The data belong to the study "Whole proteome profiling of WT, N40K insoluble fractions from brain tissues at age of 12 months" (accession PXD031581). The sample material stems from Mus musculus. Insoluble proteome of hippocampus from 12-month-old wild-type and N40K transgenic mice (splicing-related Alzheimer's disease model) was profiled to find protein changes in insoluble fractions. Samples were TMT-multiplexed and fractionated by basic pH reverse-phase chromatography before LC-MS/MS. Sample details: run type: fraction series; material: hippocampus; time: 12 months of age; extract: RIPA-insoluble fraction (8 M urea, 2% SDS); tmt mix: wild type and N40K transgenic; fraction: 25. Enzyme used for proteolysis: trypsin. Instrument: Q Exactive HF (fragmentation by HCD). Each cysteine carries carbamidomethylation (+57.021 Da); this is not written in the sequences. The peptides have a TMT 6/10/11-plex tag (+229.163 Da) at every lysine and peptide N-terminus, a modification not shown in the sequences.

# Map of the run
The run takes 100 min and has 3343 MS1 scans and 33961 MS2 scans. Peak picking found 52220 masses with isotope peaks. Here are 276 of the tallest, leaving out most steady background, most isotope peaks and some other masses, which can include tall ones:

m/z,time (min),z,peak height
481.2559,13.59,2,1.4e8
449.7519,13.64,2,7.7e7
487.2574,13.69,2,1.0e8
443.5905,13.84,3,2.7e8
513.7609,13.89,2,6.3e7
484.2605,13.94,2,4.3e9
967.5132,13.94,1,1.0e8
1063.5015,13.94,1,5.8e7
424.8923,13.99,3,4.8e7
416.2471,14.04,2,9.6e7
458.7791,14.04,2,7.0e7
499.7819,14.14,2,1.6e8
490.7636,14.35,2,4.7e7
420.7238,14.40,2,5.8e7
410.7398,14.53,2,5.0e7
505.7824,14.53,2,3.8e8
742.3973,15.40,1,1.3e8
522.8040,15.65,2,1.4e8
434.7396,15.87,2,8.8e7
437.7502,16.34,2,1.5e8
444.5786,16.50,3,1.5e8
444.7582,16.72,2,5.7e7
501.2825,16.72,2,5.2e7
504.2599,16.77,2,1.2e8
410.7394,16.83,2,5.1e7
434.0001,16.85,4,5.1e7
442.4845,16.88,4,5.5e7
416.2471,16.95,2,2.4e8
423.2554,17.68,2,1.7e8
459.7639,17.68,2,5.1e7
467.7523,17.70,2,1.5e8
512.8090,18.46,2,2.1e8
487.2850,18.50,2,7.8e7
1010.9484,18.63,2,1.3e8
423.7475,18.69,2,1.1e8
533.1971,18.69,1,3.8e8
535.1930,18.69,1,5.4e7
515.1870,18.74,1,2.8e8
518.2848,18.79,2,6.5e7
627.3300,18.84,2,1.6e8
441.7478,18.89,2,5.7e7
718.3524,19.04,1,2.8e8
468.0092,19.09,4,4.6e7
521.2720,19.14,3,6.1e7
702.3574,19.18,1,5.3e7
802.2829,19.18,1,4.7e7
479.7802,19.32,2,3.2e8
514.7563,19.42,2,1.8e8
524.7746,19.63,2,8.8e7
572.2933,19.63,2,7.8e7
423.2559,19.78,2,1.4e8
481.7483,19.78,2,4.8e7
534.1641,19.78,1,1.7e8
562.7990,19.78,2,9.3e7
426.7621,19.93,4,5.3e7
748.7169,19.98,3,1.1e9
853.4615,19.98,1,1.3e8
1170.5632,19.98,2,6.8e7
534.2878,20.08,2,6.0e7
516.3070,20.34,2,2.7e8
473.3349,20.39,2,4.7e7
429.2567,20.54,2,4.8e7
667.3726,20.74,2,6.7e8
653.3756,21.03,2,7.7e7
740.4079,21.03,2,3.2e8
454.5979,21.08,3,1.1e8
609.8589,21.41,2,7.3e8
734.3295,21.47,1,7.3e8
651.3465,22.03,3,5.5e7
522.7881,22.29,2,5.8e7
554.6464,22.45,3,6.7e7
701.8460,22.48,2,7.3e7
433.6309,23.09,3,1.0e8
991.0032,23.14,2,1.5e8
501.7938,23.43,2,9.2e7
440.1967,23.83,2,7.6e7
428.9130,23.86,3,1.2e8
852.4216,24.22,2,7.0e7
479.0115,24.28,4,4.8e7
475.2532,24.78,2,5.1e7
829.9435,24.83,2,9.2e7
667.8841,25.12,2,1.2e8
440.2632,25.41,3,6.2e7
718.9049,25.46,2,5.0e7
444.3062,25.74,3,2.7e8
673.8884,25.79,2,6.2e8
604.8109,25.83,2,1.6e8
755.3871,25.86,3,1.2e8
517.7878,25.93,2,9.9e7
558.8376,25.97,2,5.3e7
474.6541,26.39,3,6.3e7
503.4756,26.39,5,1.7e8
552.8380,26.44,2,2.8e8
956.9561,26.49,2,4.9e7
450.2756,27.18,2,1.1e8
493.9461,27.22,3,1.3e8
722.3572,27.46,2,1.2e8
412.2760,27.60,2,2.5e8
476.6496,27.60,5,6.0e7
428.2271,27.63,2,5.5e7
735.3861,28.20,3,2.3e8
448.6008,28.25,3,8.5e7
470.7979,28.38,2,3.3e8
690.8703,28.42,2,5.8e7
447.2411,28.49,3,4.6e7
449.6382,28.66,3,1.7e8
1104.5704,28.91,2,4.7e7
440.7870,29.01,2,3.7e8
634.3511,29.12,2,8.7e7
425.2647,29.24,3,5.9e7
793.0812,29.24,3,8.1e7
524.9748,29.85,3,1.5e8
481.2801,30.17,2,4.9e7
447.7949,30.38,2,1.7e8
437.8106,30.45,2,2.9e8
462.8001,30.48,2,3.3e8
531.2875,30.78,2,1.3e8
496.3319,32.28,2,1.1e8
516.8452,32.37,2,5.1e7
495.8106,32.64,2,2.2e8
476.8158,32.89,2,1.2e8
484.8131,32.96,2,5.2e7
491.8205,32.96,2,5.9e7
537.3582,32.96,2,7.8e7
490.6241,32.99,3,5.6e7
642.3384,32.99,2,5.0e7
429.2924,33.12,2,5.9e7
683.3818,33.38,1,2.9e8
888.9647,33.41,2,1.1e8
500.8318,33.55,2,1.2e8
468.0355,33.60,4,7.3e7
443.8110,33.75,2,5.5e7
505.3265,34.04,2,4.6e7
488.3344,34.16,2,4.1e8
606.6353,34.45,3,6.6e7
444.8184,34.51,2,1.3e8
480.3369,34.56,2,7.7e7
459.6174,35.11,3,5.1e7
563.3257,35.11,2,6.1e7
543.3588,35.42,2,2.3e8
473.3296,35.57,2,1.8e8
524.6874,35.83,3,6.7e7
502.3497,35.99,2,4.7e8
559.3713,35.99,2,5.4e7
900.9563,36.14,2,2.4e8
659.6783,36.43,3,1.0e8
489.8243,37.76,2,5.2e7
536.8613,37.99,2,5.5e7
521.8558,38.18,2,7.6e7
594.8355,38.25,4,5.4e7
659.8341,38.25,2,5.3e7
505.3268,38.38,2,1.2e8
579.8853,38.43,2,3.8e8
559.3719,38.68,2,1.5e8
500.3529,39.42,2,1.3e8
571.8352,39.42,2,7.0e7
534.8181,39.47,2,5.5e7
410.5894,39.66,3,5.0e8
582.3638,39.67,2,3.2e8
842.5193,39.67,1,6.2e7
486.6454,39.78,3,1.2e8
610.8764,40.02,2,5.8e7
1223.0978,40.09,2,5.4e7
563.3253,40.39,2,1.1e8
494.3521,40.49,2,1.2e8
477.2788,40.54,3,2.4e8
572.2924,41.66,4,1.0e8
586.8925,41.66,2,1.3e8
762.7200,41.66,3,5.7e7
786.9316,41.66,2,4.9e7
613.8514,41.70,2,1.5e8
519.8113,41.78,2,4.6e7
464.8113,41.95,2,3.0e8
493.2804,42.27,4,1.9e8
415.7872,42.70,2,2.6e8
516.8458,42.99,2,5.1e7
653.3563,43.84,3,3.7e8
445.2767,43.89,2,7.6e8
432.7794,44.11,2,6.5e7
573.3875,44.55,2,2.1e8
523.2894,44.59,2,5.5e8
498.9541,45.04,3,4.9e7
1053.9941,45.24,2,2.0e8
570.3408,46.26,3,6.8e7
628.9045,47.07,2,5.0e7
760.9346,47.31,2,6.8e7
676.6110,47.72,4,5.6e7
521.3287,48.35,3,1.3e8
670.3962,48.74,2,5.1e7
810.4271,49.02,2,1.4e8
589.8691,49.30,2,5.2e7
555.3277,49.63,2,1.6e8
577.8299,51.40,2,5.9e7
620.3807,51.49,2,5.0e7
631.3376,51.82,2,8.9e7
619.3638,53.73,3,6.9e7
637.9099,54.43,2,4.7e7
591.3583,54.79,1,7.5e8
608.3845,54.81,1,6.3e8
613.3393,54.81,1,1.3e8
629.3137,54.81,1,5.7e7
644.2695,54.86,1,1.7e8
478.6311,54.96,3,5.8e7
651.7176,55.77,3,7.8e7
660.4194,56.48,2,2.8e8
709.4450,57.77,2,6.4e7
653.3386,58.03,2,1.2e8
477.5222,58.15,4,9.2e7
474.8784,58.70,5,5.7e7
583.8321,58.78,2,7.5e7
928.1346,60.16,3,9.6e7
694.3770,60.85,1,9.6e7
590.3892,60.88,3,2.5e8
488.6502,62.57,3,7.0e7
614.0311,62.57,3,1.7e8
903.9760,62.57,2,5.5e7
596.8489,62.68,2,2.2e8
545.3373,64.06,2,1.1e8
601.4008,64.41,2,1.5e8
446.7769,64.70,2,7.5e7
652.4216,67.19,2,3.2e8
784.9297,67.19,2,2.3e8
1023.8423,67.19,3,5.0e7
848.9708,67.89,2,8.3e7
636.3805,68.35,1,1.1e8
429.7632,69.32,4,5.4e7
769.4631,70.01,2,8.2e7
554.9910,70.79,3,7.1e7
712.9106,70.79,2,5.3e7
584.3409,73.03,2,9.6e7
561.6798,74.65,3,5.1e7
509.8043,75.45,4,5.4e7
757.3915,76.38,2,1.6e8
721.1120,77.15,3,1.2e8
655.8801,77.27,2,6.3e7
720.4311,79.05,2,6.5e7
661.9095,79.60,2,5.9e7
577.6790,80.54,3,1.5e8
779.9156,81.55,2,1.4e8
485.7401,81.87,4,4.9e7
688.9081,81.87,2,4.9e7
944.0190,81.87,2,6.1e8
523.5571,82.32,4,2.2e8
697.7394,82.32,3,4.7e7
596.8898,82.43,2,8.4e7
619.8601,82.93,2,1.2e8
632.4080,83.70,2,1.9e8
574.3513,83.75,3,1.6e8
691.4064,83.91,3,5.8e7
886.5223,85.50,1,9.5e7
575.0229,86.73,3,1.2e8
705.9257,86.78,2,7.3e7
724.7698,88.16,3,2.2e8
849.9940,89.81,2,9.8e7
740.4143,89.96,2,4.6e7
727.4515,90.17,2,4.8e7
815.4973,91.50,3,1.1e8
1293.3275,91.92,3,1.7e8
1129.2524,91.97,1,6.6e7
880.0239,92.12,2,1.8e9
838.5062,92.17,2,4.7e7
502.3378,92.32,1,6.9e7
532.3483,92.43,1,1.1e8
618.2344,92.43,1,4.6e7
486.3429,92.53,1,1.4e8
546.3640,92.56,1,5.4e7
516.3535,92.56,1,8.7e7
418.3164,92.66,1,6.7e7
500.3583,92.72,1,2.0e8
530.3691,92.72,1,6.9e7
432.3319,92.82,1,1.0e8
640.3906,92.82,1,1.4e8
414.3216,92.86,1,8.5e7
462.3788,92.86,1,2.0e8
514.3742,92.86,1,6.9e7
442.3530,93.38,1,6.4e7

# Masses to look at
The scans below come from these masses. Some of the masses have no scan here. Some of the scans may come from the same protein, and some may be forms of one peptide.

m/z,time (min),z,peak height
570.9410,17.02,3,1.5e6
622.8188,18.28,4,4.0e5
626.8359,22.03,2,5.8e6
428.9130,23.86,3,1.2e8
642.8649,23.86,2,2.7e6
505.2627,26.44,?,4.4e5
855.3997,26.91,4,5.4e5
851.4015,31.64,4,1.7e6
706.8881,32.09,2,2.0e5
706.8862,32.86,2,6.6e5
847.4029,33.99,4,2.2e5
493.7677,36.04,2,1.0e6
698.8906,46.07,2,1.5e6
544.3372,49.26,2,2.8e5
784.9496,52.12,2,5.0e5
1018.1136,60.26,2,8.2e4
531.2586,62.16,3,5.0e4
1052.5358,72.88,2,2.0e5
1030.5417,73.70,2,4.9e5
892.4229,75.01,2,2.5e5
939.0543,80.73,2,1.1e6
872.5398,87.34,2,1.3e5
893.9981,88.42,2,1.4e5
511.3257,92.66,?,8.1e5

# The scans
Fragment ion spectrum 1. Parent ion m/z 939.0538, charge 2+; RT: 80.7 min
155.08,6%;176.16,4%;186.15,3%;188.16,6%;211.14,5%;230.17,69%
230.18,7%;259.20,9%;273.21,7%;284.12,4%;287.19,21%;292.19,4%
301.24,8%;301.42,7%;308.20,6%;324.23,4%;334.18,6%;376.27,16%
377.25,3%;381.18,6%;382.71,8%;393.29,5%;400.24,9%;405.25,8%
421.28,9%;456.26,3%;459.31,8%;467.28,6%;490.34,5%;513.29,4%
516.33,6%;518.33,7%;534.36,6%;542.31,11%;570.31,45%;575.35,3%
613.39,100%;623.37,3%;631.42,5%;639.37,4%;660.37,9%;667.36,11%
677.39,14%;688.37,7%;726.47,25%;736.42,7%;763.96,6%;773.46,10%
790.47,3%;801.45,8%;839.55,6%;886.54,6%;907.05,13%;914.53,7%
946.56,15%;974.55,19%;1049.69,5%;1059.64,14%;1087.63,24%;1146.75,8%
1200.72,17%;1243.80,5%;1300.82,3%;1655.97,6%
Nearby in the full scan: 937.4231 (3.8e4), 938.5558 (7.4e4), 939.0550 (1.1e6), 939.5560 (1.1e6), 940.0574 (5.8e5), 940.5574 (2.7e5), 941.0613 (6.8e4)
Fragment annotation: 376.27 y1; 677.39 y4; 790.47 y5; 287.19 b1; 400.24 b2; 513.29 b3; 570.31 b4; 667.36 b5; 974.55 b8; 1087.63 b9; 1200.72 b10; 259.20 a1; 542.31 a4; 639.37 a5; 946.56 a8; 1059.64 a9; 284.12 int P(+15.99)P(+15.99)G; 308.20 int PPL; 324.23 int PLI; 381.18 int P(+15.99)P(+15.99)GP; 405.25 int PPPL; 421.28 int PPLI; 518.33 int PPPLI; 534.36 int PPLIL; 631.42 int PPPLIL; 230.17 whole tag
Candidates, best first:
* GP(+15.99)P(+15.99)GPPPLILP(+15.99)GMK - moderate, 65%
* GP(+15.99)P(+15.99)GPPPLILPGM(+15.99)K - very low, 25%

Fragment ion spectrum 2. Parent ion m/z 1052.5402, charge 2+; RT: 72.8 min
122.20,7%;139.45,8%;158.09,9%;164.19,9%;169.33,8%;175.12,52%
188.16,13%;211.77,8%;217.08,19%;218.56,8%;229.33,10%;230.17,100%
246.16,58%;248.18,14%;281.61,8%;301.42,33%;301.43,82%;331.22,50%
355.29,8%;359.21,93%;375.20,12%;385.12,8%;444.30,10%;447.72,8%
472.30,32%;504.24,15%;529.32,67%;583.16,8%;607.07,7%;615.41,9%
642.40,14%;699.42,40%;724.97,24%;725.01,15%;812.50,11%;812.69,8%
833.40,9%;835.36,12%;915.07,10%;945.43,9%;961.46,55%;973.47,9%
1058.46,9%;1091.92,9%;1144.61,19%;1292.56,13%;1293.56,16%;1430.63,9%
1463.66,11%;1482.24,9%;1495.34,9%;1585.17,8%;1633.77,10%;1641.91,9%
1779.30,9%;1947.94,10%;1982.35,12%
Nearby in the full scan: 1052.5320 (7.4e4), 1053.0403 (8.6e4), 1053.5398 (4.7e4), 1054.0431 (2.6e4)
Fragment annotation: 175.12 y1; 246.16 y2; 375.20 y3; 504.24 y4; 833.40 y7; 961.46 y8; 1292.56 y11; 359.21 b1; 472.30 b2; 529.32 b3; 642.40 b4; 699.42 b5; 812.50 b6; 158.09 y1-NH3; 1058.46 y9-H2O; 331.22 a1; 444.30 a2; 217.08 int SE; 230.17 whole tag; 1293.56 y11 M+1
Candidates, best first:
* ELGLGLSEDQISEEEAR - very high, 99%

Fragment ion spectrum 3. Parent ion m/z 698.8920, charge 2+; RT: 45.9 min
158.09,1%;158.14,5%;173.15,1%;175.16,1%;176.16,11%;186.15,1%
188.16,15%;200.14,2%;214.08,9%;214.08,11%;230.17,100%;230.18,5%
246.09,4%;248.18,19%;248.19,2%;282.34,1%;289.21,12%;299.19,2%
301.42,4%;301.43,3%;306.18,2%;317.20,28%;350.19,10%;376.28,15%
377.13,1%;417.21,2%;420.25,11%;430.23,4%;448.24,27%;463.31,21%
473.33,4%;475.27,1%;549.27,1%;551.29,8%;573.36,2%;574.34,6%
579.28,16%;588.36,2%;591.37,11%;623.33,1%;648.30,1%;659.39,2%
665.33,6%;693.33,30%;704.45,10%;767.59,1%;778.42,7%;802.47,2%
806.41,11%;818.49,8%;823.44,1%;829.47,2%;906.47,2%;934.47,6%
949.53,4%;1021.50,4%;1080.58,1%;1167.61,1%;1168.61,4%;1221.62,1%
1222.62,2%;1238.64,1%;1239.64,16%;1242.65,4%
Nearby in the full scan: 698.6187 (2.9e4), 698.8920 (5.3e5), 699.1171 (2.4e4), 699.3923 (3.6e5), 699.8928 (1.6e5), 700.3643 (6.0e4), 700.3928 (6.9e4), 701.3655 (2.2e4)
Fragment annotation: 376.28 y1; 463.31 y2; 591.37 y3; 704.45 y4; 818.49 y5; 949.53 y6; 475.27 y6(2+); 1080.58 y7; 317.20 b1; 448.24 b2; 579.28 b3; 693.33 b4; 806.41 b5; 934.47 b6; 1021.50 b7; 573.36 y3-H2O; 574.34 y3-NH3; 430.23 b2-H2O; 289.21 a1; 420.25 a2; 551.29 a3; 665.33 a4; 778.42 a5; 906.47 a6; 246.09 int MN; 377.13 int MMN; 230.17 whole tag
Candidates, best first:
* SMMNLQSK - very high, 99%

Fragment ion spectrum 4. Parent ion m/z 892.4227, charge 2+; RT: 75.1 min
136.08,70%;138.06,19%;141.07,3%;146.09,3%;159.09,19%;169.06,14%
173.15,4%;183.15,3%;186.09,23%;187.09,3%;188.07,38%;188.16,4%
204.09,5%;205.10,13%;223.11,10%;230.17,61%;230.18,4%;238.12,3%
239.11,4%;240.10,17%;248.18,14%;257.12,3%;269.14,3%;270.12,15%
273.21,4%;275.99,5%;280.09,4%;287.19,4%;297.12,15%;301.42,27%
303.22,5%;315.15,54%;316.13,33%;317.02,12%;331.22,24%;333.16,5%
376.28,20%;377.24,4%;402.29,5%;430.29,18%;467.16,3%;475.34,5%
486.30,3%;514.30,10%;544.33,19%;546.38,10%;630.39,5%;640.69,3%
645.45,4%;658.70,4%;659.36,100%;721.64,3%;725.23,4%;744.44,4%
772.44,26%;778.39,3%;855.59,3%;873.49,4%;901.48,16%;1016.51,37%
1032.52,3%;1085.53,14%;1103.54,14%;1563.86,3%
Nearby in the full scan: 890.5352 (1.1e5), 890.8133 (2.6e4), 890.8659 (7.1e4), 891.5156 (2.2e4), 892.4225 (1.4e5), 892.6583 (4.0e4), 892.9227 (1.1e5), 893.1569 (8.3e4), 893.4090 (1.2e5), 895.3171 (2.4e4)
Fragment annotation: 205.10 y1; 333.16 y2; 331.22 b1; 430.29 b2; 544.33 b3; 659.36 b4; 772.44 b5; 901.48 b6; 1016.51 b7; 1103.54 b8; 187.09 y1-H2O; 315.15 y2-H2O; 316.13 y2-NH3; 1085.53 b8-H2O; 303.22 a1; 402.29 a2; 744.44 a5; 873.49 a6; 186.09 int GQ; 257.12 int QQ; 136.08 immonium Y; 159.09 immonium W; 230.17 whole tag
Candidates, best first:
* TVNDLEDSYGQQW - very high, 99%

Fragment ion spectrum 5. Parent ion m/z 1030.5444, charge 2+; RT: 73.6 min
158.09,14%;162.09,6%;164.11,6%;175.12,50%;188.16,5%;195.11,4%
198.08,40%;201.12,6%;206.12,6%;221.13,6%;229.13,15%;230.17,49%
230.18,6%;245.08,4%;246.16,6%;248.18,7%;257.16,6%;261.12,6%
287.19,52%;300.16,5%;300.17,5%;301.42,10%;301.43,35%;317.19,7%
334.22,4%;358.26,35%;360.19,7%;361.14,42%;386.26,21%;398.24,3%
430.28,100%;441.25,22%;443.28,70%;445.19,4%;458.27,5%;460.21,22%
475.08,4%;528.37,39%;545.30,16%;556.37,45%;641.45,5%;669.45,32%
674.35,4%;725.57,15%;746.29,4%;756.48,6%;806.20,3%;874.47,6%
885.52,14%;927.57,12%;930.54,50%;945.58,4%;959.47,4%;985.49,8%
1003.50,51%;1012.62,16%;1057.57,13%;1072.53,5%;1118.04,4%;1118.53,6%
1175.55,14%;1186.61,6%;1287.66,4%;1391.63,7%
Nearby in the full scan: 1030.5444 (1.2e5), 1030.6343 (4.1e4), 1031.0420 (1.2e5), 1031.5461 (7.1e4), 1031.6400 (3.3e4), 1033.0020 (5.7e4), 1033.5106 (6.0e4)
Fragment annotation: 175.12 y1; 246.16 y2; 317.19 y3; 430.28 y4; 545.30 y5; 674.35 y6; 874.47 y8; 1003.50 y9; 1118.53 y10; 1175.55 y11; 1391.63 y13; 287.19 b1; 386.26 b2; 443.28 b3; 556.37 b4; 669.45 b5; 756.48 b6; 885.52 b7; 1057.57 b9; 1186.61 b10; 1287.66 b11; 158.09 y1-NH3; 229.13 y2-NH3; 300.17 y3-NH3; 985.49 y9-H2O; 358.26 a2; 528.37 a4; 641.45 a5; 201.12 int IS; 245.08 int N(+0.98)E; 300.16 int DIA; 445.19 int N(+0.98)ETV; 230.17 whole tag
Candidates, best first:
* GVGIISEGN(+0.98)ETVEDIAAR - very high, 99%

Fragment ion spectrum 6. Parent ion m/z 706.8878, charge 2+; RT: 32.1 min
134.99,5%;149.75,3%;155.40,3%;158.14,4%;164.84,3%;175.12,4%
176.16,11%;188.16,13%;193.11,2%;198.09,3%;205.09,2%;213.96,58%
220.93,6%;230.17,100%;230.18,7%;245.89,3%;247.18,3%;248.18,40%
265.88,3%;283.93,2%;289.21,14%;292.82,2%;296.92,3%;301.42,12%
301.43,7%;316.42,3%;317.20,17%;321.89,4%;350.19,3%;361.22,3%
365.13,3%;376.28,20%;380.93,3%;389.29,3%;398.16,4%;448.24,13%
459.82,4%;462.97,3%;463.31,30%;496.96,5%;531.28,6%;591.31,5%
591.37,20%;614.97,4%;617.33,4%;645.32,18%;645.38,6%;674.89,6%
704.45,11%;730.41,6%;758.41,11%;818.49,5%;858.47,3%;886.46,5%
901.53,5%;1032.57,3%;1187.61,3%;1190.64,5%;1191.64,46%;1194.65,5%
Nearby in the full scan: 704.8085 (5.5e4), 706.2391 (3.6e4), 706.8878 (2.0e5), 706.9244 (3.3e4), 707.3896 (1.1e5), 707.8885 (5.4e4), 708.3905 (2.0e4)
Compared with scan 3, the neutral mass is about 15.99 Da heavier. Shared peaks include that scan's b1, b2, y1, y2, y3, y4 and y5.
Fragment annotation: 376.28 y1; 463.31 y2; 591.37 y3; 704.45 y4; 818.49 y5; 317.20 b1; 448.24 b2; 901.53 y6-CH4SO; 1032.57 y7-CH4SO; 531.28 b3-CH4SO; 645.32 b4-CH4SO; 758.41 b5-CH4SO; 886.46 b6-CH4SO; 289.21 a1; 674.89 parent-CH4SO(2+); 230.17 whole tag
Candidates, best first:
* SMM(+15.99)NLQSK - very high, 98%

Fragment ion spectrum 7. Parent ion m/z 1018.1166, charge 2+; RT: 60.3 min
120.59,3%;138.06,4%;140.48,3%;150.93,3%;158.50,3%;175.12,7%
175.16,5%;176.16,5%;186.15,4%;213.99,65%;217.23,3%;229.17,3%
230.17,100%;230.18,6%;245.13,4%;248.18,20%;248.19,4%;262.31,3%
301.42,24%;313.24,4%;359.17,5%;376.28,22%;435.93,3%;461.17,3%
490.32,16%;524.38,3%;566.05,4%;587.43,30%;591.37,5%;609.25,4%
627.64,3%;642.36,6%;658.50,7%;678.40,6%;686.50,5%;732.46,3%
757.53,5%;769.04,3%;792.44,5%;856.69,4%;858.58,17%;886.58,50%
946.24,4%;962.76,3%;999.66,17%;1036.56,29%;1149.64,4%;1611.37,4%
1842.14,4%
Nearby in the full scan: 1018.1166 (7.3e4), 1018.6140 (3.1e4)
Fragment annotation: 376.28 y1; 490.32 y2; 591.37 y3; 678.40 y4; 792.44 y5; 1036.56 y7; 1149.64 y8; 587.43 b1; 686.50 b2; 757.53 b3; 886.58 b4; 999.66 b5; 658.50 a2; 858.58 a4; 359.17 int PFN; 230.17 whole tag
Candidates, best first:
* KVAEIPFNSTNK - very high, 99%

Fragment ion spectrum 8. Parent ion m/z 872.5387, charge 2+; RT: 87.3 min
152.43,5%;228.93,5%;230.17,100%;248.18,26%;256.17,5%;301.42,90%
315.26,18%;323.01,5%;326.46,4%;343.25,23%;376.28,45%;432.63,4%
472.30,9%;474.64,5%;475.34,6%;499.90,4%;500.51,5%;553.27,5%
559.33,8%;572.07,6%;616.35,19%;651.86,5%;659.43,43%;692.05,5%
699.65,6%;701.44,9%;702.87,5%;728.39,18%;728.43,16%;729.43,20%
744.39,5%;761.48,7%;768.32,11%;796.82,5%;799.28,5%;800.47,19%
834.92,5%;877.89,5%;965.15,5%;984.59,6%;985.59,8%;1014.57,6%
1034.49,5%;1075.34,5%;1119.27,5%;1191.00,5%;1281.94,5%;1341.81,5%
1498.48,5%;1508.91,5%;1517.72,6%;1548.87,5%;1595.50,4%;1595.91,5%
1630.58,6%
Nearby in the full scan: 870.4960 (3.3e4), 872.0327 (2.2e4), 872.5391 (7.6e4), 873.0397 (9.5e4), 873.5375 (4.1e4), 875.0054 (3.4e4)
Fragment annotation: 376.28 y1; 475.34 y2; 659.43 y4; 343.25 b1; 472.30 b2; 559.33 b3; 616.35 b4; 729.43 b5; 800.47 b6; 984.59 b8; 315.26 a1; 701.44 a5; 256.17 int LAA; 230.17 whole tag
Candidates, best first:
* LESGLAALTPSVK - very high, 99%

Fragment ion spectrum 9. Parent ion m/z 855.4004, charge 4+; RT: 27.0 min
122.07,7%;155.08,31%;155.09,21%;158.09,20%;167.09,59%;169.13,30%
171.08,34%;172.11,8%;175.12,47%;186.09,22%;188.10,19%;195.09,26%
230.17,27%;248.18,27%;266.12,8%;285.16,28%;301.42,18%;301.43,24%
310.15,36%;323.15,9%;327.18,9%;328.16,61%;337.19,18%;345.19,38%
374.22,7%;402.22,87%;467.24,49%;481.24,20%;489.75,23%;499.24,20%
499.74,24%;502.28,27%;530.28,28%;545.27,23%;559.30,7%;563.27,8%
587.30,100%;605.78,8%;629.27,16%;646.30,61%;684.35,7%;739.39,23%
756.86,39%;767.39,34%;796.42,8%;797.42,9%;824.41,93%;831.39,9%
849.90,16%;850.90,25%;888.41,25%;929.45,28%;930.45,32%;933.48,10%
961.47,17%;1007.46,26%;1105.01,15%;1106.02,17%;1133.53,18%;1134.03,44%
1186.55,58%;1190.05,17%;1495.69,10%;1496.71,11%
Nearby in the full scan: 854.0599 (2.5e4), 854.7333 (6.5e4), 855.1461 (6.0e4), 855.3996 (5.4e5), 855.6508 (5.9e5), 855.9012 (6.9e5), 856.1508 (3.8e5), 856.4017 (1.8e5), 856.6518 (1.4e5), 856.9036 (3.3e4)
Fragment annotation: 175.12 y1; 345.19 y3; 646.30 y6; 929.45 y9; 1186.55 y12; 756.86 y15(2+); 849.90 y17(2+); 1105.01 y22(2+); 1133.53 y23(2+); 402.22 b2; 530.28 b3; 587.30 b4; 684.35 b5; 831.39 b6; 888.41 b7; 605.78 b10(2+); 158.09 y1-NH3; 327.18 y3-H2O; 328.16 y3-NH3; 629.27 y6-NH3; 499.74 y10-H2O(2+); 1495.69 y15-NH3; 767.39 b6-CH4SO; 824.41 b7-CH4SO; 961.47 b8-CH4SO; 1007.46 b8-H2O; 374.22 a2; 502.28 a3; 559.30 a4; 850.90 parent-H2O(4+); 155.08 int GP; 167.09 int GH-CO; 171.08 int P(+15.99)G; 186.09 int QG; 195.09 int GH; 266.12 int HQ; 285.16 int VGQ; 323.15 int GHQ; 230.17 whole tag; 930.45 y9 M+1; 1134.03 y23(2+) M+1; 1496.71 y15-NH3 M+1
Candidates, best first:
* GDQGPM(+15.99)GHQGPVGQEGEP(+15.99)GRP(+15.99)GSP(+15.99)GLP(+15.99)GMP(+15.99)GR - very low, 35%
* something unlisted - moderate, 65%

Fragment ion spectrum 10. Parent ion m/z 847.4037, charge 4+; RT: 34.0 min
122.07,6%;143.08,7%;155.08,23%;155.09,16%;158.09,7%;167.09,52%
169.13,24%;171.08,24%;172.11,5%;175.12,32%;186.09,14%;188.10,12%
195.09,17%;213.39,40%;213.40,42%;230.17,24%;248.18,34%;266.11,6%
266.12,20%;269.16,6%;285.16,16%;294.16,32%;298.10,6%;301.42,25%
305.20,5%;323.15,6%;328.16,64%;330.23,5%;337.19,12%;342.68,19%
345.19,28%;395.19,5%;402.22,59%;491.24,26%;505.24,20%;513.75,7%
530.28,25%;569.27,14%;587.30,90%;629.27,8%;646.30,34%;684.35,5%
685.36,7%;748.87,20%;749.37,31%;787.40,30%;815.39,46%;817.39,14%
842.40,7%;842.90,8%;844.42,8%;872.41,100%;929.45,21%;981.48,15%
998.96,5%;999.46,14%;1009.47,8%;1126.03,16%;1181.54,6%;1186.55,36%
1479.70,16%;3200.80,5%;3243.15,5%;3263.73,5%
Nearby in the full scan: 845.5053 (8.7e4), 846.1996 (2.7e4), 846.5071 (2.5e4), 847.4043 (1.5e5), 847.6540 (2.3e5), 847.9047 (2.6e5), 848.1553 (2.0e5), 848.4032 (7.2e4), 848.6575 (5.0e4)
Fragment annotation: 175.12 y1; 345.19 y3; 646.30 y6; 929.45 y9; 1186.55 y12; 748.87 y15(2+); 998.96 y20(2+); 402.22 b2; 530.28 b3; 587.30 b4; 684.35 b5; 815.39 b6; 872.41 b7; 1009.47 b8; 505.24 b8(2+); 569.27 b9(2+); 158.09 y1-NH3; 328.16 y3-NH3; 629.27 y6-NH3; 999.46 y10-NH3; 1479.70 y15-NH3; 787.40 a6; 844.42 a7; 981.48 a8; 842.90 parent-H2O(4+); 143.08 int P(+15.99)G-CO; 155.08 int GP; 167.09 int GH-CO; 171.08 int P(+15.99)G; 186.09 int QG; 195.09 int GH; 266.12 int HQ; 285.16 int VGQ; 323.15 int GHQ; 230.17 whole tag; 749.37 y15(2+) M+1
Candidates, best first:
* GDQGPMGHQGPVGQEGEPGRP(+15.99)GSP(+15.99)GLP(+15.99)GMP(+15.99)GR - very low, 35%
* something unlisted - moderate, 65%

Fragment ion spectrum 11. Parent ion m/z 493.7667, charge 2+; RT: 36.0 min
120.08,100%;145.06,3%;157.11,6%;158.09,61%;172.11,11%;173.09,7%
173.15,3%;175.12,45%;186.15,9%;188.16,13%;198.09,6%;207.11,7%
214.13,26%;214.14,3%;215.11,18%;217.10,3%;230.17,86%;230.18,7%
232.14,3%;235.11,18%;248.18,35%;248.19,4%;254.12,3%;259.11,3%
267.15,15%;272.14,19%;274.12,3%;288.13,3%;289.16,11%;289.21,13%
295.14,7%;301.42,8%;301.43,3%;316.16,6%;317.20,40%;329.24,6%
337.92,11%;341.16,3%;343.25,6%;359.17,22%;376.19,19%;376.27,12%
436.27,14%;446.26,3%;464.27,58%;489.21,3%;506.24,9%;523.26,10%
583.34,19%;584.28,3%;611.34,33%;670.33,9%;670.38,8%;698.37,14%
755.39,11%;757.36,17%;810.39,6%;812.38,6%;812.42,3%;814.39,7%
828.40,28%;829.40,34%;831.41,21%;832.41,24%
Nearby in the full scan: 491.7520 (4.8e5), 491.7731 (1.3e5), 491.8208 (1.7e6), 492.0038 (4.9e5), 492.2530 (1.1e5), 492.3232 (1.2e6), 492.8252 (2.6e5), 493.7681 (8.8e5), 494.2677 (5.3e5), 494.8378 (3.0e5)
Fragment annotation: 175.12 y1; 232.14 y2; 289.16 y3; 376.19 y4; 523.26 y5; 670.33 y6; 317.20 b1; 464.27 b2; 611.34 b3; 698.37 b4; 755.39 b5; 812.42 b6; 157.11 y1-H2O; 158.09 y1-NH3; 214.13 y2-H2O; 215.11 y2-NH3; 272.14 y3-NH3; 359.17 y4-NH3; 506.24 y5-NH3; 446.26 b2-H2O; 289.21 a1; 436.27 a2; 583.34 a3; 670.38 a4; 145.06 int SG; 207.11 int FS-CO; 217.10 int FS-H2O; 235.11 int FS; 267.15 int FF-CO; 295.14 int FF; 120.08 immonium F; 230.17 whole tag
Candidates, best first:
* SFFSGGR - very high, 99%

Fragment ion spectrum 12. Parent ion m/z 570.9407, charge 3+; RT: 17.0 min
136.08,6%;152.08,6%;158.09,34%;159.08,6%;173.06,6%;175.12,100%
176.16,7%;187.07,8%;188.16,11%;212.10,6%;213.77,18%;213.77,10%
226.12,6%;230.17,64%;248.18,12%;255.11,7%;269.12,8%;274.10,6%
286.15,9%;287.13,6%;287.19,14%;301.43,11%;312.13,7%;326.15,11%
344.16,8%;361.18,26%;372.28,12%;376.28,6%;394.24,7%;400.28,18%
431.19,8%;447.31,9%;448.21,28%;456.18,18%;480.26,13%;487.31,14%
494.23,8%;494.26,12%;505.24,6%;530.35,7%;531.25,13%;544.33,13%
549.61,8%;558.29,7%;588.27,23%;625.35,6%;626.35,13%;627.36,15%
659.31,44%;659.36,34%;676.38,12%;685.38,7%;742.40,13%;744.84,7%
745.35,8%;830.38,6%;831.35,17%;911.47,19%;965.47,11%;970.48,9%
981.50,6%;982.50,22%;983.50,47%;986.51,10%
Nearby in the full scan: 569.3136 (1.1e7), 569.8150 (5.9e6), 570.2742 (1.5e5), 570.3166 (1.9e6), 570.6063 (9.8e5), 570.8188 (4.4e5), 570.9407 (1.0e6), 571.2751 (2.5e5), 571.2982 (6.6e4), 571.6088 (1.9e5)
Fragment annotation: 175.12 y1; 361.18 y3; 448.21 y4; 287.19 b1; 400.28 b2; 487.31 b3; 544.33 b4; 659.36 b5; 494.26 b8(2+); 558.29 b10(2+); 158.09 y1-NH3; 286.15 y2-H2O; 287.13 y2-NH3; 344.16 y3-NH3; 431.19 y4-NH3; 531.25 y5-CH4SO; 588.27 y6-CH4SO; 659.31 y7-CH4SO; 831.35 y9-CH4SO; 970.48 b8-NH3; 372.28 a2; 274.10 int SGE; 230.17 whole tag
Candidates, best first:
* GLSGDRGDAGM(+15.99)SGER via the M+1 peak - very high, 99%

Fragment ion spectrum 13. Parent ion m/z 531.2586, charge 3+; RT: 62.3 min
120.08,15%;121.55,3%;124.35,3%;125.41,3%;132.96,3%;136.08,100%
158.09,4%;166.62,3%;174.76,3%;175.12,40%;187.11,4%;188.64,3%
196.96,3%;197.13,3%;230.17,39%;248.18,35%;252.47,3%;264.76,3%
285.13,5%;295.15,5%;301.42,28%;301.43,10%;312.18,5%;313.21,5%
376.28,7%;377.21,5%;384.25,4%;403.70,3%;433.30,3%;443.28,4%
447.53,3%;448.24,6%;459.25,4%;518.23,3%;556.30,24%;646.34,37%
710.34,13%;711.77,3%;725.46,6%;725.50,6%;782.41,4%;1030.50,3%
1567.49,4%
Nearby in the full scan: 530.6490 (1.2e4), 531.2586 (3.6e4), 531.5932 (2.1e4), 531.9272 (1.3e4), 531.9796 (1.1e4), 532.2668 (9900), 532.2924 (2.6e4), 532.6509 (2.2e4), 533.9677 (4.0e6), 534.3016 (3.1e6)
Fragment annotation: 175.12 y1; 312.18 y2; 459.25 y3; 556.30 y4; 377.21 b1; 448.24 b2; 710.34 b4; 158.09 y1-NH3; 295.15 y2-NH3; 384.25 b2-CH4SO; 646.34 b4-CH4SO; 285.13 int FH; 120.08 immonium F; 136.08 immonium Y; 230.17 whole tag
Candidates, best first:
* M(+15.99)AFDYYPFHR - very high, 99%

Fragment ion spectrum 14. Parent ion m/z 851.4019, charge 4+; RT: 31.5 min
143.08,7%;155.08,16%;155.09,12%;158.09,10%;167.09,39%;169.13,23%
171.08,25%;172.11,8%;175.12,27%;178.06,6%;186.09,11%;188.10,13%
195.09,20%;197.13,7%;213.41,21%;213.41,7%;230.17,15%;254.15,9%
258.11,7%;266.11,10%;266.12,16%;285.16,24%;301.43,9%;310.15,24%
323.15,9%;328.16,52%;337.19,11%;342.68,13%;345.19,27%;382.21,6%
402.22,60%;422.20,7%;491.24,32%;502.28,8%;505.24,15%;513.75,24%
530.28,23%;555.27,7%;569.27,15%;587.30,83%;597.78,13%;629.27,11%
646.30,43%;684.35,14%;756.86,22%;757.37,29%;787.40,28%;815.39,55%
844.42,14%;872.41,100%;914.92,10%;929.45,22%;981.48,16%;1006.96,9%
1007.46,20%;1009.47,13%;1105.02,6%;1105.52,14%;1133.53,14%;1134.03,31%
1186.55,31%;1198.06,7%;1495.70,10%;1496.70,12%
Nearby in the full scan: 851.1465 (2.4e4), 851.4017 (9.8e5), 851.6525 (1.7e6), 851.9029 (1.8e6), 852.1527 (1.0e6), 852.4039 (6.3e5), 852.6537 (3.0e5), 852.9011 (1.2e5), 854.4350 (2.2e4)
Fragment annotation: 175.12 y1; 345.19 y3; 646.30 y6; 929.45 y9; 1186.55 y12; 756.86 y15(2+); 1006.96 y20(2+); 1105.02 y22(2+); 1133.53 y23(2+); 402.22 b2; 530.28 b3; 587.30 b4; 684.35 b5; 815.39 b6; 872.41 b7; 1009.47 b8; 505.24 b8(2+); 569.27 b9(2+); 597.78 b10(2+); 158.09 y1-NH3; 328.16 y3-NH3; 629.27 y6-NH3; 1495.70 y15-NH3; 502.28 a3; 787.40 a6; 844.42 a7; 981.48 a8; 143.08 int P(+15.99)G-CO; 155.08 int GP; 167.09 int GH-CO; 169.13 int PV-CO; 171.08 int P(+15.99)G; 186.09 int QG; 195.09 int GH; 197.13 int PV; 254.15 int GPV; 258.11 int QE; 266.12 int HQ; 285.16 int VGQ; 323.15 int GHQ; 382.21 int QGPV; 230.17 whole tag; 757.37 y15(2+) M+1; 1007.46 y20(2+) M+1; 1105.52 y22(2+) M+1; 1134.03 y23(2+) M+1; 1496.70 y15-NH3 M+1
Candidates, best first:
* GDQGPMGHQGPVGQEGEP(+15.99)GRP(+15.99)GSP(+15.99)GLP(+15.99)GMP(+15.99)GR - moderate, 65%
* GDQGPMGHQGPVGQEGEP(+15.99)GRP(+15.99)GSP(+15.99)GLPGM(+15.99)P(+15.99)GR - very low, 5%
* something unlisted - very low, 30%

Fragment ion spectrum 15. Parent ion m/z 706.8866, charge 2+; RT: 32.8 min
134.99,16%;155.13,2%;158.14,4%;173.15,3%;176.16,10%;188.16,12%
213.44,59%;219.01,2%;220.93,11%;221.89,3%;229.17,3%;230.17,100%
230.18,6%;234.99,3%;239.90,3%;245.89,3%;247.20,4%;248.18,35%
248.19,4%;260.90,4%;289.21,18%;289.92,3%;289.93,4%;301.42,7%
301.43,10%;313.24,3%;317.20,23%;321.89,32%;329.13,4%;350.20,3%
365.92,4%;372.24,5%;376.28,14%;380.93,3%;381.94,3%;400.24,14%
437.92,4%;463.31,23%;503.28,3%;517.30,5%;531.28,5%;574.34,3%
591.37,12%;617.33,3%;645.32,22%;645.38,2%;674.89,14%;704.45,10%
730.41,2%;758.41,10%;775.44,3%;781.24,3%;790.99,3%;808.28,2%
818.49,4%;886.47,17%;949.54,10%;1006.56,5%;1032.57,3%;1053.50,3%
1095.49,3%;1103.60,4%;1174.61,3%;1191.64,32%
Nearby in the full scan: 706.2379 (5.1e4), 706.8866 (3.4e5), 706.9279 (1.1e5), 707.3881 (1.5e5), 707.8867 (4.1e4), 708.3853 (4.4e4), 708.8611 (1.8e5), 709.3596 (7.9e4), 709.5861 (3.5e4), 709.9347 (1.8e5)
The same precursor as scan 6. A modification may sit on another residue here, which would move the fragments between the two sites. The peaks in common include scan 6's b1, y1, y2, y3, y4 and y5.
Fragment annotation: 376.28 y1; 463.31 y2; 591.37 y3; 704.45 y4; 818.49 y5; 949.54 y6; 317.20 b1; 574.34 y3-NH3; 1032.57 y7-CH4SO; 400.24 b2-CH4SO; 531.28 b3-CH4SO; 645.32 b4-CH4SO; 758.41 b5-CH4SO; 886.47 b6-CH4SO; 289.21 a1; 674.89 parent-CH4SO(2+); 230.17 whole tag
Candidates, best first:
* SM(+15.99)MNLQSK - high, 90%
* SMM(+15.99)NLQSK - very low, 5%

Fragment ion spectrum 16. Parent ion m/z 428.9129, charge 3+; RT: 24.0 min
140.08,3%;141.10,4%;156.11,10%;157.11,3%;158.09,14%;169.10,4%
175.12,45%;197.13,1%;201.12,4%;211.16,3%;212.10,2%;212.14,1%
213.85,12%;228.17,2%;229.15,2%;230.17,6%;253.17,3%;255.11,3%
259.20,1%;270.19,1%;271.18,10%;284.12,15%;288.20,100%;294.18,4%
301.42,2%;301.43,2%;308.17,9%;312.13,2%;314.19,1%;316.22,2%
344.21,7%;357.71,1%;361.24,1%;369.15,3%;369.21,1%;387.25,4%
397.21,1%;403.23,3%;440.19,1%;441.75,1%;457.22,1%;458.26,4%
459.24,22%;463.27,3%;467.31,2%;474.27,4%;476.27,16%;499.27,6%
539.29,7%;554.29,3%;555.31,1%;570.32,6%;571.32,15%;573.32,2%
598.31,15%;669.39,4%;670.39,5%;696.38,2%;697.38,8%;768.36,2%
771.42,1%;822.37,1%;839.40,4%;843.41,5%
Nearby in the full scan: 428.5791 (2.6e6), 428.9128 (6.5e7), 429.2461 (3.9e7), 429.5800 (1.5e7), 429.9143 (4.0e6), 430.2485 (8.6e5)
Fragment annotation: 175.12 y1; 288.20 y2; 403.23 y3; 474.27 y4; 571.32 y5; 670.39 y6; 344.21 b2; 459.24 b3; 308.17 b4(2+); 357.71 b5(2+); 441.75 b7(2+); 499.27 b8(2+); 157.11 y1-H2O; 158.09 y1-NH3; 270.19 y2-H2O; 271.18 y2-NH3; 554.29 y5-NH3; 598.31 b4-NH3; 697.38 b5-NH3; 259.20 a1; 316.22 a2; 141.10 int PA-CO; 169.10 int PA; 197.13 int VP; 284.12 int PAD; 397.21 int PADL; 230.17 whole tag
Candidates, best first:
* GGDRVPADLR - moderate, 80%
* GGDRVPADIR - very low, 20%

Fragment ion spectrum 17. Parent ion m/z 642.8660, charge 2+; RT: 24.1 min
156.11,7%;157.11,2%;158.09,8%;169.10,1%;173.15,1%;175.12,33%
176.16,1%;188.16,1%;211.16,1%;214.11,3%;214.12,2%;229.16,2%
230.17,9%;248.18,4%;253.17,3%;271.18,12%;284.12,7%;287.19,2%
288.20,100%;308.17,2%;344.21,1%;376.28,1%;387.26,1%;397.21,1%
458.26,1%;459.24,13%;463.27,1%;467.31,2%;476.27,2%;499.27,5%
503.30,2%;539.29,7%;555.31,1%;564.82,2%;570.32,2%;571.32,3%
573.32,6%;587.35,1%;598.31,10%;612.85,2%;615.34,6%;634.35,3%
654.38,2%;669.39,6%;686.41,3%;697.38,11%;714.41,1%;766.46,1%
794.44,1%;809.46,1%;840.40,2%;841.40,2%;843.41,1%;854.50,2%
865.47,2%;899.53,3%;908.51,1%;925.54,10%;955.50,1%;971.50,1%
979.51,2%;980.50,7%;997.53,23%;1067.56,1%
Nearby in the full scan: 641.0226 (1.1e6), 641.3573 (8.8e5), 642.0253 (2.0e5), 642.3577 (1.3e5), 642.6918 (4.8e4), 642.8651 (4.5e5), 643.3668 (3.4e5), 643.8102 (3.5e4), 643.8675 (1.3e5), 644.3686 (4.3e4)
Fragment annotation: 175.12 y1; 288.20 y2; 571.32 y5; 287.19 b1; 344.21 b2; 459.24 b3; 615.34 b4; 714.41 b5; 997.53 b8; 499.27 b8(2+); 157.11 y1-H2O; 158.09 y1-NH3; 271.18 y2-NH3; 809.46 y7-NH3; 598.31 b4-NH3; 697.38 b5-NH3; 794.44 b6-NH3; 865.47 b7-NH3; 979.51 b8-H2O; 980.50 b8-NH3; 587.35 a4; 686.41 a5; 634.35 parent-NH3(2+); 169.10 int PA; 284.12 int PAD; 397.21 int PADL; 230.17 whole tag
Candidates, best first:
* GGDRVPADLR - moderate, 80%
* GGDRVPADIR - very low, 20%

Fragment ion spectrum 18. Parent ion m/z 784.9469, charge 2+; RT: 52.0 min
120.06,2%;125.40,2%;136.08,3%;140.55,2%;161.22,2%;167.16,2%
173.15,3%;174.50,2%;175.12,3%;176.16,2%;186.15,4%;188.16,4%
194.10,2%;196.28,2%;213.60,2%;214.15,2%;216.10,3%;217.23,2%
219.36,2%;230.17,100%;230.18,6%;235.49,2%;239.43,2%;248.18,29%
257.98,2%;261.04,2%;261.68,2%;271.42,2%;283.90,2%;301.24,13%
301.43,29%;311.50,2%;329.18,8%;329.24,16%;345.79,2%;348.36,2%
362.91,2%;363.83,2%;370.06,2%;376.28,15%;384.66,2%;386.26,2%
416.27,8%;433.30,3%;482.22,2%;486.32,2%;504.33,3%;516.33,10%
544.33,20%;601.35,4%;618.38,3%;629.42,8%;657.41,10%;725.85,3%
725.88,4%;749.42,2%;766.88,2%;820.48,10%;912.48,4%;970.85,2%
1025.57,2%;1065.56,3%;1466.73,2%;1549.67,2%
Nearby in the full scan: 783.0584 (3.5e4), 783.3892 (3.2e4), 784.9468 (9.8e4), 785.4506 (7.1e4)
Fragment annotation: 376.28 y1; 504.33 y2; 618.38 y3; 749.42 y4; 912.48 y5; 1025.57 y6; 329.24 b1; 416.27 b2; 544.33 b3; 657.41 b4; 820.48 b5; 1065.56 b7; 486.32 y2-H2O; 601.35 y3-NH3; 301.24 a1; 516.33 a3; 629.42 a4; 329.18 int SQL; 136.08 immonium Y; 230.17 whole tag
Candidates, best first:
* VSQLYMNQK - very high, 99%

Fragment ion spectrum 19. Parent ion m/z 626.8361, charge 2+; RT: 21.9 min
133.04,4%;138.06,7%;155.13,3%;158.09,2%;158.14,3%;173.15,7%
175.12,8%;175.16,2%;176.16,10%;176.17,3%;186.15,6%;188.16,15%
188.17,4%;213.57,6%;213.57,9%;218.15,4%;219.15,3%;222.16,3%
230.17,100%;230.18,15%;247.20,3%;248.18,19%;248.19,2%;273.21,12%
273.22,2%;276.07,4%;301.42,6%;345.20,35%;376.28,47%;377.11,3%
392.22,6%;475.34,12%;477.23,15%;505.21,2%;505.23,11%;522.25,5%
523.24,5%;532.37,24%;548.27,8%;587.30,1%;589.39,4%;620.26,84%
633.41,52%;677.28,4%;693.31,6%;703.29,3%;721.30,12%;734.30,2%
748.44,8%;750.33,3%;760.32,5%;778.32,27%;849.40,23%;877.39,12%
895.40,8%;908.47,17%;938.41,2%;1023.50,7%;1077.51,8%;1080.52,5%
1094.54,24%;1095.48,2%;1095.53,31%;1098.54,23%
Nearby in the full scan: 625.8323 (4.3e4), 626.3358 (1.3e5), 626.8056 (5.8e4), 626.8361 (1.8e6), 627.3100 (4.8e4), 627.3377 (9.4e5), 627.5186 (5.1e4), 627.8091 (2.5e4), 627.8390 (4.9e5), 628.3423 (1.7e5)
Fragment annotation: 376.28 y1; 475.34 y2; 532.37 y3; 633.41 y4; 748.44 y5; 908.47 y6; 345.20 b1; 505.23 b2; 620.26 b3; 721.30 b4; 778.32 b5; 877.39 b6; 703.29 b4-H2O; 760.32 b5-H2O; 477.23 a2; 693.31 a4; 750.33 a5; 849.40 a6; 276.07 int CD; 377.11 int CDT; 133.04 immonium C(cam); 230.17 whole tag
Candidates, best first:
* DCDTGVK - very high, 99%

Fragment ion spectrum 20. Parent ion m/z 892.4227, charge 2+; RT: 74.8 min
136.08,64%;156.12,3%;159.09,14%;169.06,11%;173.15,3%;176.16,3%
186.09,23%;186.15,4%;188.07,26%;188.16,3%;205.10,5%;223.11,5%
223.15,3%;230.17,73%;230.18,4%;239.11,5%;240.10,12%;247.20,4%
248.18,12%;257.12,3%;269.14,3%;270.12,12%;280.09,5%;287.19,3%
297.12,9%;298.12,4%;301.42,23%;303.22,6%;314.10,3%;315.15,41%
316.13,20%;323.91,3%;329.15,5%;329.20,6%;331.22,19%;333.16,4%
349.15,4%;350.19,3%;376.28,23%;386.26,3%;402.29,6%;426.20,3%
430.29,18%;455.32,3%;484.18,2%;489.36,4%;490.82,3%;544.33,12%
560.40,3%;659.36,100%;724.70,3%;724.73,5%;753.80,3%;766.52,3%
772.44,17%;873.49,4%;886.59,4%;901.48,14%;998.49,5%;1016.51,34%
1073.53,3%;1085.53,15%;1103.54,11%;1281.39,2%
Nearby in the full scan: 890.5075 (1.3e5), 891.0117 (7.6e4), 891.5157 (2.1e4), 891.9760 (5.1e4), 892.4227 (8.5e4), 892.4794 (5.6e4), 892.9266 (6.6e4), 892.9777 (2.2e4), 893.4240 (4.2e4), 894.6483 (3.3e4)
Same precursor as scan 4 and at about the same time. Recurring here: scan 4's b3, b4, b5, b6, b7, b8, y1 and y2.
Fragment annotation: 205.10 y1; 333.16 y2; 331.22 b1; 430.29 b2; 544.33 b3; 659.36 b4; 772.44 b5; 901.48 b6; 1016.51 b7; 1103.54 b8; 315.15 y2-H2O; 316.13 y2-NH3; 998.49 b7-H2O; 1085.53 b8-H2O; 303.22 a1; 402.29 a2; 873.49 a6; 186.09 int GQ; 257.12 int QQ; 329.15 int VND; 349.15 int YGQ; 136.08 immonium Y; 159.09 immonium W; 230.17 whole tag
Candidates, best first:
* TVNDLEDSYGQQW - very high, 99%

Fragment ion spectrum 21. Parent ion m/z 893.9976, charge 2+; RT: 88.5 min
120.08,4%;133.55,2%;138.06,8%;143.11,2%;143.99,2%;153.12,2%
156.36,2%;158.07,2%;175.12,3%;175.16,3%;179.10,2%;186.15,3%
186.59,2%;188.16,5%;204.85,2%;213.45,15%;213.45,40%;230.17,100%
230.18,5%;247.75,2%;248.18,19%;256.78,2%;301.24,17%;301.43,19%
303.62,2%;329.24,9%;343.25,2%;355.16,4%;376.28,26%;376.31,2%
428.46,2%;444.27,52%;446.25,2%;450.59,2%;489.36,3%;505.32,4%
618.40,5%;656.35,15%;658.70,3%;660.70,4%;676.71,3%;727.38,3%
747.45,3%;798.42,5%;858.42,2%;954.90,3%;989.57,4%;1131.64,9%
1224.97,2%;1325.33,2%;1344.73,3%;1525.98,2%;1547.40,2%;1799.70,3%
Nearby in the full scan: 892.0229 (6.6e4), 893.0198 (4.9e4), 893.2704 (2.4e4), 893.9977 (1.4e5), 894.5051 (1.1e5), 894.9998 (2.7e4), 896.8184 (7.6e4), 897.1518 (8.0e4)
Fragment annotation: 376.28 y1; 505.32 y2; 618.40 y3; 747.45 y4; 989.57 y6; 1131.64 y8; 329.24 b1; 444.27 b2; 656.35 b4; 727.38 b5; 798.42 b6; 301.24 a1; 355.16 int PDAA; 230.17 whole tag
Candidates, best first:
* VDPDAALEELEK - very high, 99%

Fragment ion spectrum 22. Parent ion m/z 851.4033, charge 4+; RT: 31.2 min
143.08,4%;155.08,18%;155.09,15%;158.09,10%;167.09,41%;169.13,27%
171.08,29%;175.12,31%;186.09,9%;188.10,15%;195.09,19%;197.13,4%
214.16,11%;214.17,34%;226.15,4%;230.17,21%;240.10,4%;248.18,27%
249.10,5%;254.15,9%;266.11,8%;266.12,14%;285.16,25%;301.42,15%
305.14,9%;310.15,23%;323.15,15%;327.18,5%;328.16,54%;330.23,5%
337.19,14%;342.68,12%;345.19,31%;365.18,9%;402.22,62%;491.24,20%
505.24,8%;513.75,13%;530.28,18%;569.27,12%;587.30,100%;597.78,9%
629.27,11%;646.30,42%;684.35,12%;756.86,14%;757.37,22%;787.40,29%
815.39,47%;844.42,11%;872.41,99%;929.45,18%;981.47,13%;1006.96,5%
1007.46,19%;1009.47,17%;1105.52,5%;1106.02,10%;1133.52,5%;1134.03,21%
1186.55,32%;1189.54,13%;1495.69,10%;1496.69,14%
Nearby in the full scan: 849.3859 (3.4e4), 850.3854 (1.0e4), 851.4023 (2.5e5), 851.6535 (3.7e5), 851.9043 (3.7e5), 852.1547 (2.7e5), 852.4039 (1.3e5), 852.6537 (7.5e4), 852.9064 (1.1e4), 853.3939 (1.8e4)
Fragment annotation: 175.12 y1; 345.19 y3; 646.30 y6; 929.45 y9; 1186.55 y12; 756.86 y15(2+); 1006.96 y20(2+); 1133.52 y23(2+); 402.22 b2; 530.28 b3; 587.30 b4; 684.35 b5; 815.39 b6; 872.41 b7; 1009.47 b8; 505.24 b8(2+); 569.27 b9(2+); 597.78 b10(2+); 158.09 y1-NH3; 327.18 y3-H2O; 328.16 y3-NH3; 629.27 y6-NH3; 1495.69 y15-NH3; 787.40 a6; 844.42 a7; 981.47 a8; 143.08 int P(+15.99)G-CO; 155.08 int GP; 167.09 int GH-CO; 169.13 int PV-CO; 171.08 int P(+15.99)G; 186.09 int QG; 195.09 int GH; 197.13 int PV; 254.15 int GPV; 266.12 int HQ; 285.16 int VGQ; 323.15 int GHQ; 230.17 whole tag; 757.37 y15(2+) M+1; 1496.69 y15-NH3 M+1
Candidates, best first:
* GDQGPMGHQGPVGQEGEP(+15.99)GRP(+15.99)GSP(+15.99)GLP(+15.99)GMP(+15.99)GR - moderate, 65%
* GDQGPMGHQGPVGQEGEP(+15.99)GRP(+15.99)GSP(+15.99)GLPGM(+15.99)P(+15.99)GR - very low, 5%
* something unlisted - very low, 30%

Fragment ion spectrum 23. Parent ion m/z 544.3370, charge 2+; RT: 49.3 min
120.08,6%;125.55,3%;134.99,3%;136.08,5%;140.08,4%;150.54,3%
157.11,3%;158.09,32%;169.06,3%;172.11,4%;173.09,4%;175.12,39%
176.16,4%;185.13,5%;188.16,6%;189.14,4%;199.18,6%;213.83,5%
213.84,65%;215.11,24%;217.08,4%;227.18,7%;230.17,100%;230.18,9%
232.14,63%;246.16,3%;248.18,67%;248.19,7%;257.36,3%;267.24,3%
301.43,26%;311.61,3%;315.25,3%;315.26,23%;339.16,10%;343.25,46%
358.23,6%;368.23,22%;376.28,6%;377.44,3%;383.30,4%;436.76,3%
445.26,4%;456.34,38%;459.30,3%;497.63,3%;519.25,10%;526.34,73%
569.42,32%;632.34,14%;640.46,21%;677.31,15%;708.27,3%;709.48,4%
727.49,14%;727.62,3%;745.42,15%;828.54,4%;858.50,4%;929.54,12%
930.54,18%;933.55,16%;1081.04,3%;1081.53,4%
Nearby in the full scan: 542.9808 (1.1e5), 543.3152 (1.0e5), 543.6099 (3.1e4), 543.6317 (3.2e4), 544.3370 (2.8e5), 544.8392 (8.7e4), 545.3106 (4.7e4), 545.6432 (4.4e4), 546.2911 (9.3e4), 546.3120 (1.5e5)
Fragment annotation: 175.12 y1; 232.14 y2; 519.25 y5; 632.34 y6; 745.42 y7; 343.25 b1; 456.34 b2; 569.42 b3; 640.46 b4; 727.49 b5; 157.11 y1-H2O; 158.09 y1-NH3; 215.11 y2-NH3; 709.48 b5-H2O; 315.26 a1; 230.17 whole tag
Candidates, best first:
* LLLASEGR - very high, 99%

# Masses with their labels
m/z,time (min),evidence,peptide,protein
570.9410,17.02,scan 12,GLSGDRGDAGM(+15.99)SGER via the M+1 peak,Col4a2
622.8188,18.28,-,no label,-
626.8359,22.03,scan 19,DCDTGVK,Col4a2
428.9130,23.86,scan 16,GGDRVPADLR (I or L uncertain),Atp1a3 (or a close relative)
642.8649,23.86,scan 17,GGDRVPADLR (I or L uncertain),Atp1a3 (or a close relative)
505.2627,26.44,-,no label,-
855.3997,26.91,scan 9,GDQGPM(+15.99)GHQGPVGQEGEP(+15.99)GRP(+15.99)GSP(+15.99)GLP(+15.99)GMP(+15.99)GR (only a guess),"Col4a2, if the peptide is right"
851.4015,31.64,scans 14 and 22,GDQGPMGHQGPVGQEGEP(+15.99)GRP(+15.99)GSP(+15.99)GLP(+15.99)GMP(+15.99)GR (uncertain),"Col4a2, if the peptide is right"
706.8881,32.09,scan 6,SMM(+15.99)NLQSK,Top1
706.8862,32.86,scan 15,SM(+15.99)MNLQSK (site uncertain),Top1
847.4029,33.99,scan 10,GDQGPMGHQGPVGQEGEPGRP(+15.99)GSP(+15.99)GLP(+15.99)GMP(+15.99)GR (only a guess),"Col4a2, if the peptide is right"
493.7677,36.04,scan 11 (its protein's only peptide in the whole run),SFFSGGR,Plxnb1 (rests on one peptide)
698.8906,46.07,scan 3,SMMNLQSK,Top1
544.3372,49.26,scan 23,LLLASEGR,Bltp3a
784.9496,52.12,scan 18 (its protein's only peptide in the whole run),VSQLYMNQK,Pygl (rests on one peptide)
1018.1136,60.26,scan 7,KVAEIPFNSTNK,Atp1a3 (or a close relative)
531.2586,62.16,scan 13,M(+15.99)AFDYYPFHR,Bltp3a
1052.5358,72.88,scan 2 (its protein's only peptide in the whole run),ELGLGLSEDQISEEEAR,Vezt (rests on one peptide)
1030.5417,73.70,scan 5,GVGIISEGN(+0.98)ETVEDIAAR,Atp1a3 (or a close relative)
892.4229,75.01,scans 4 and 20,TVNDLEDSYGQQW,Atp1a3
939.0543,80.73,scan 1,GP(+15.99)P(+15.99)GPPPLILP(+15.99)GMK (site uncertain),Col4a2
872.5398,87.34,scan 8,LESGLAALTPSVK,Arhgef40
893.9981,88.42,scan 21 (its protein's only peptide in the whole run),VDPDAALEELEK,Utp14a (rests on one peptide)
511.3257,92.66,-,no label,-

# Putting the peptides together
- Scans 1, 12 and 19: 3 peptides of Collagen alpha-2(IV) chain (Col4a2, P08122). These scans cover residues 655-661, 879-893 and 969-982 of its 1707 residues. Scans 9, 10, 14 and 22 may belong here too.
- Scans 4, 5, 7, 16, 17 and 20: 4 peptides of Sodium/potassium-transporting ATPase subunit alpha-3 (Atp1a3, Q6PIC6). These scans cover residues 185-194, 466-477, 620-637 and 884-896 of its 1013 residues. 3 of the peptides could also come from a close relative.
- Scans 13 and 23: 2 peptides of MKIAA4127 protein (Bltp3a, Q570Z6). These scans cover residues 442-451 and 814-821 of its 1510 residues.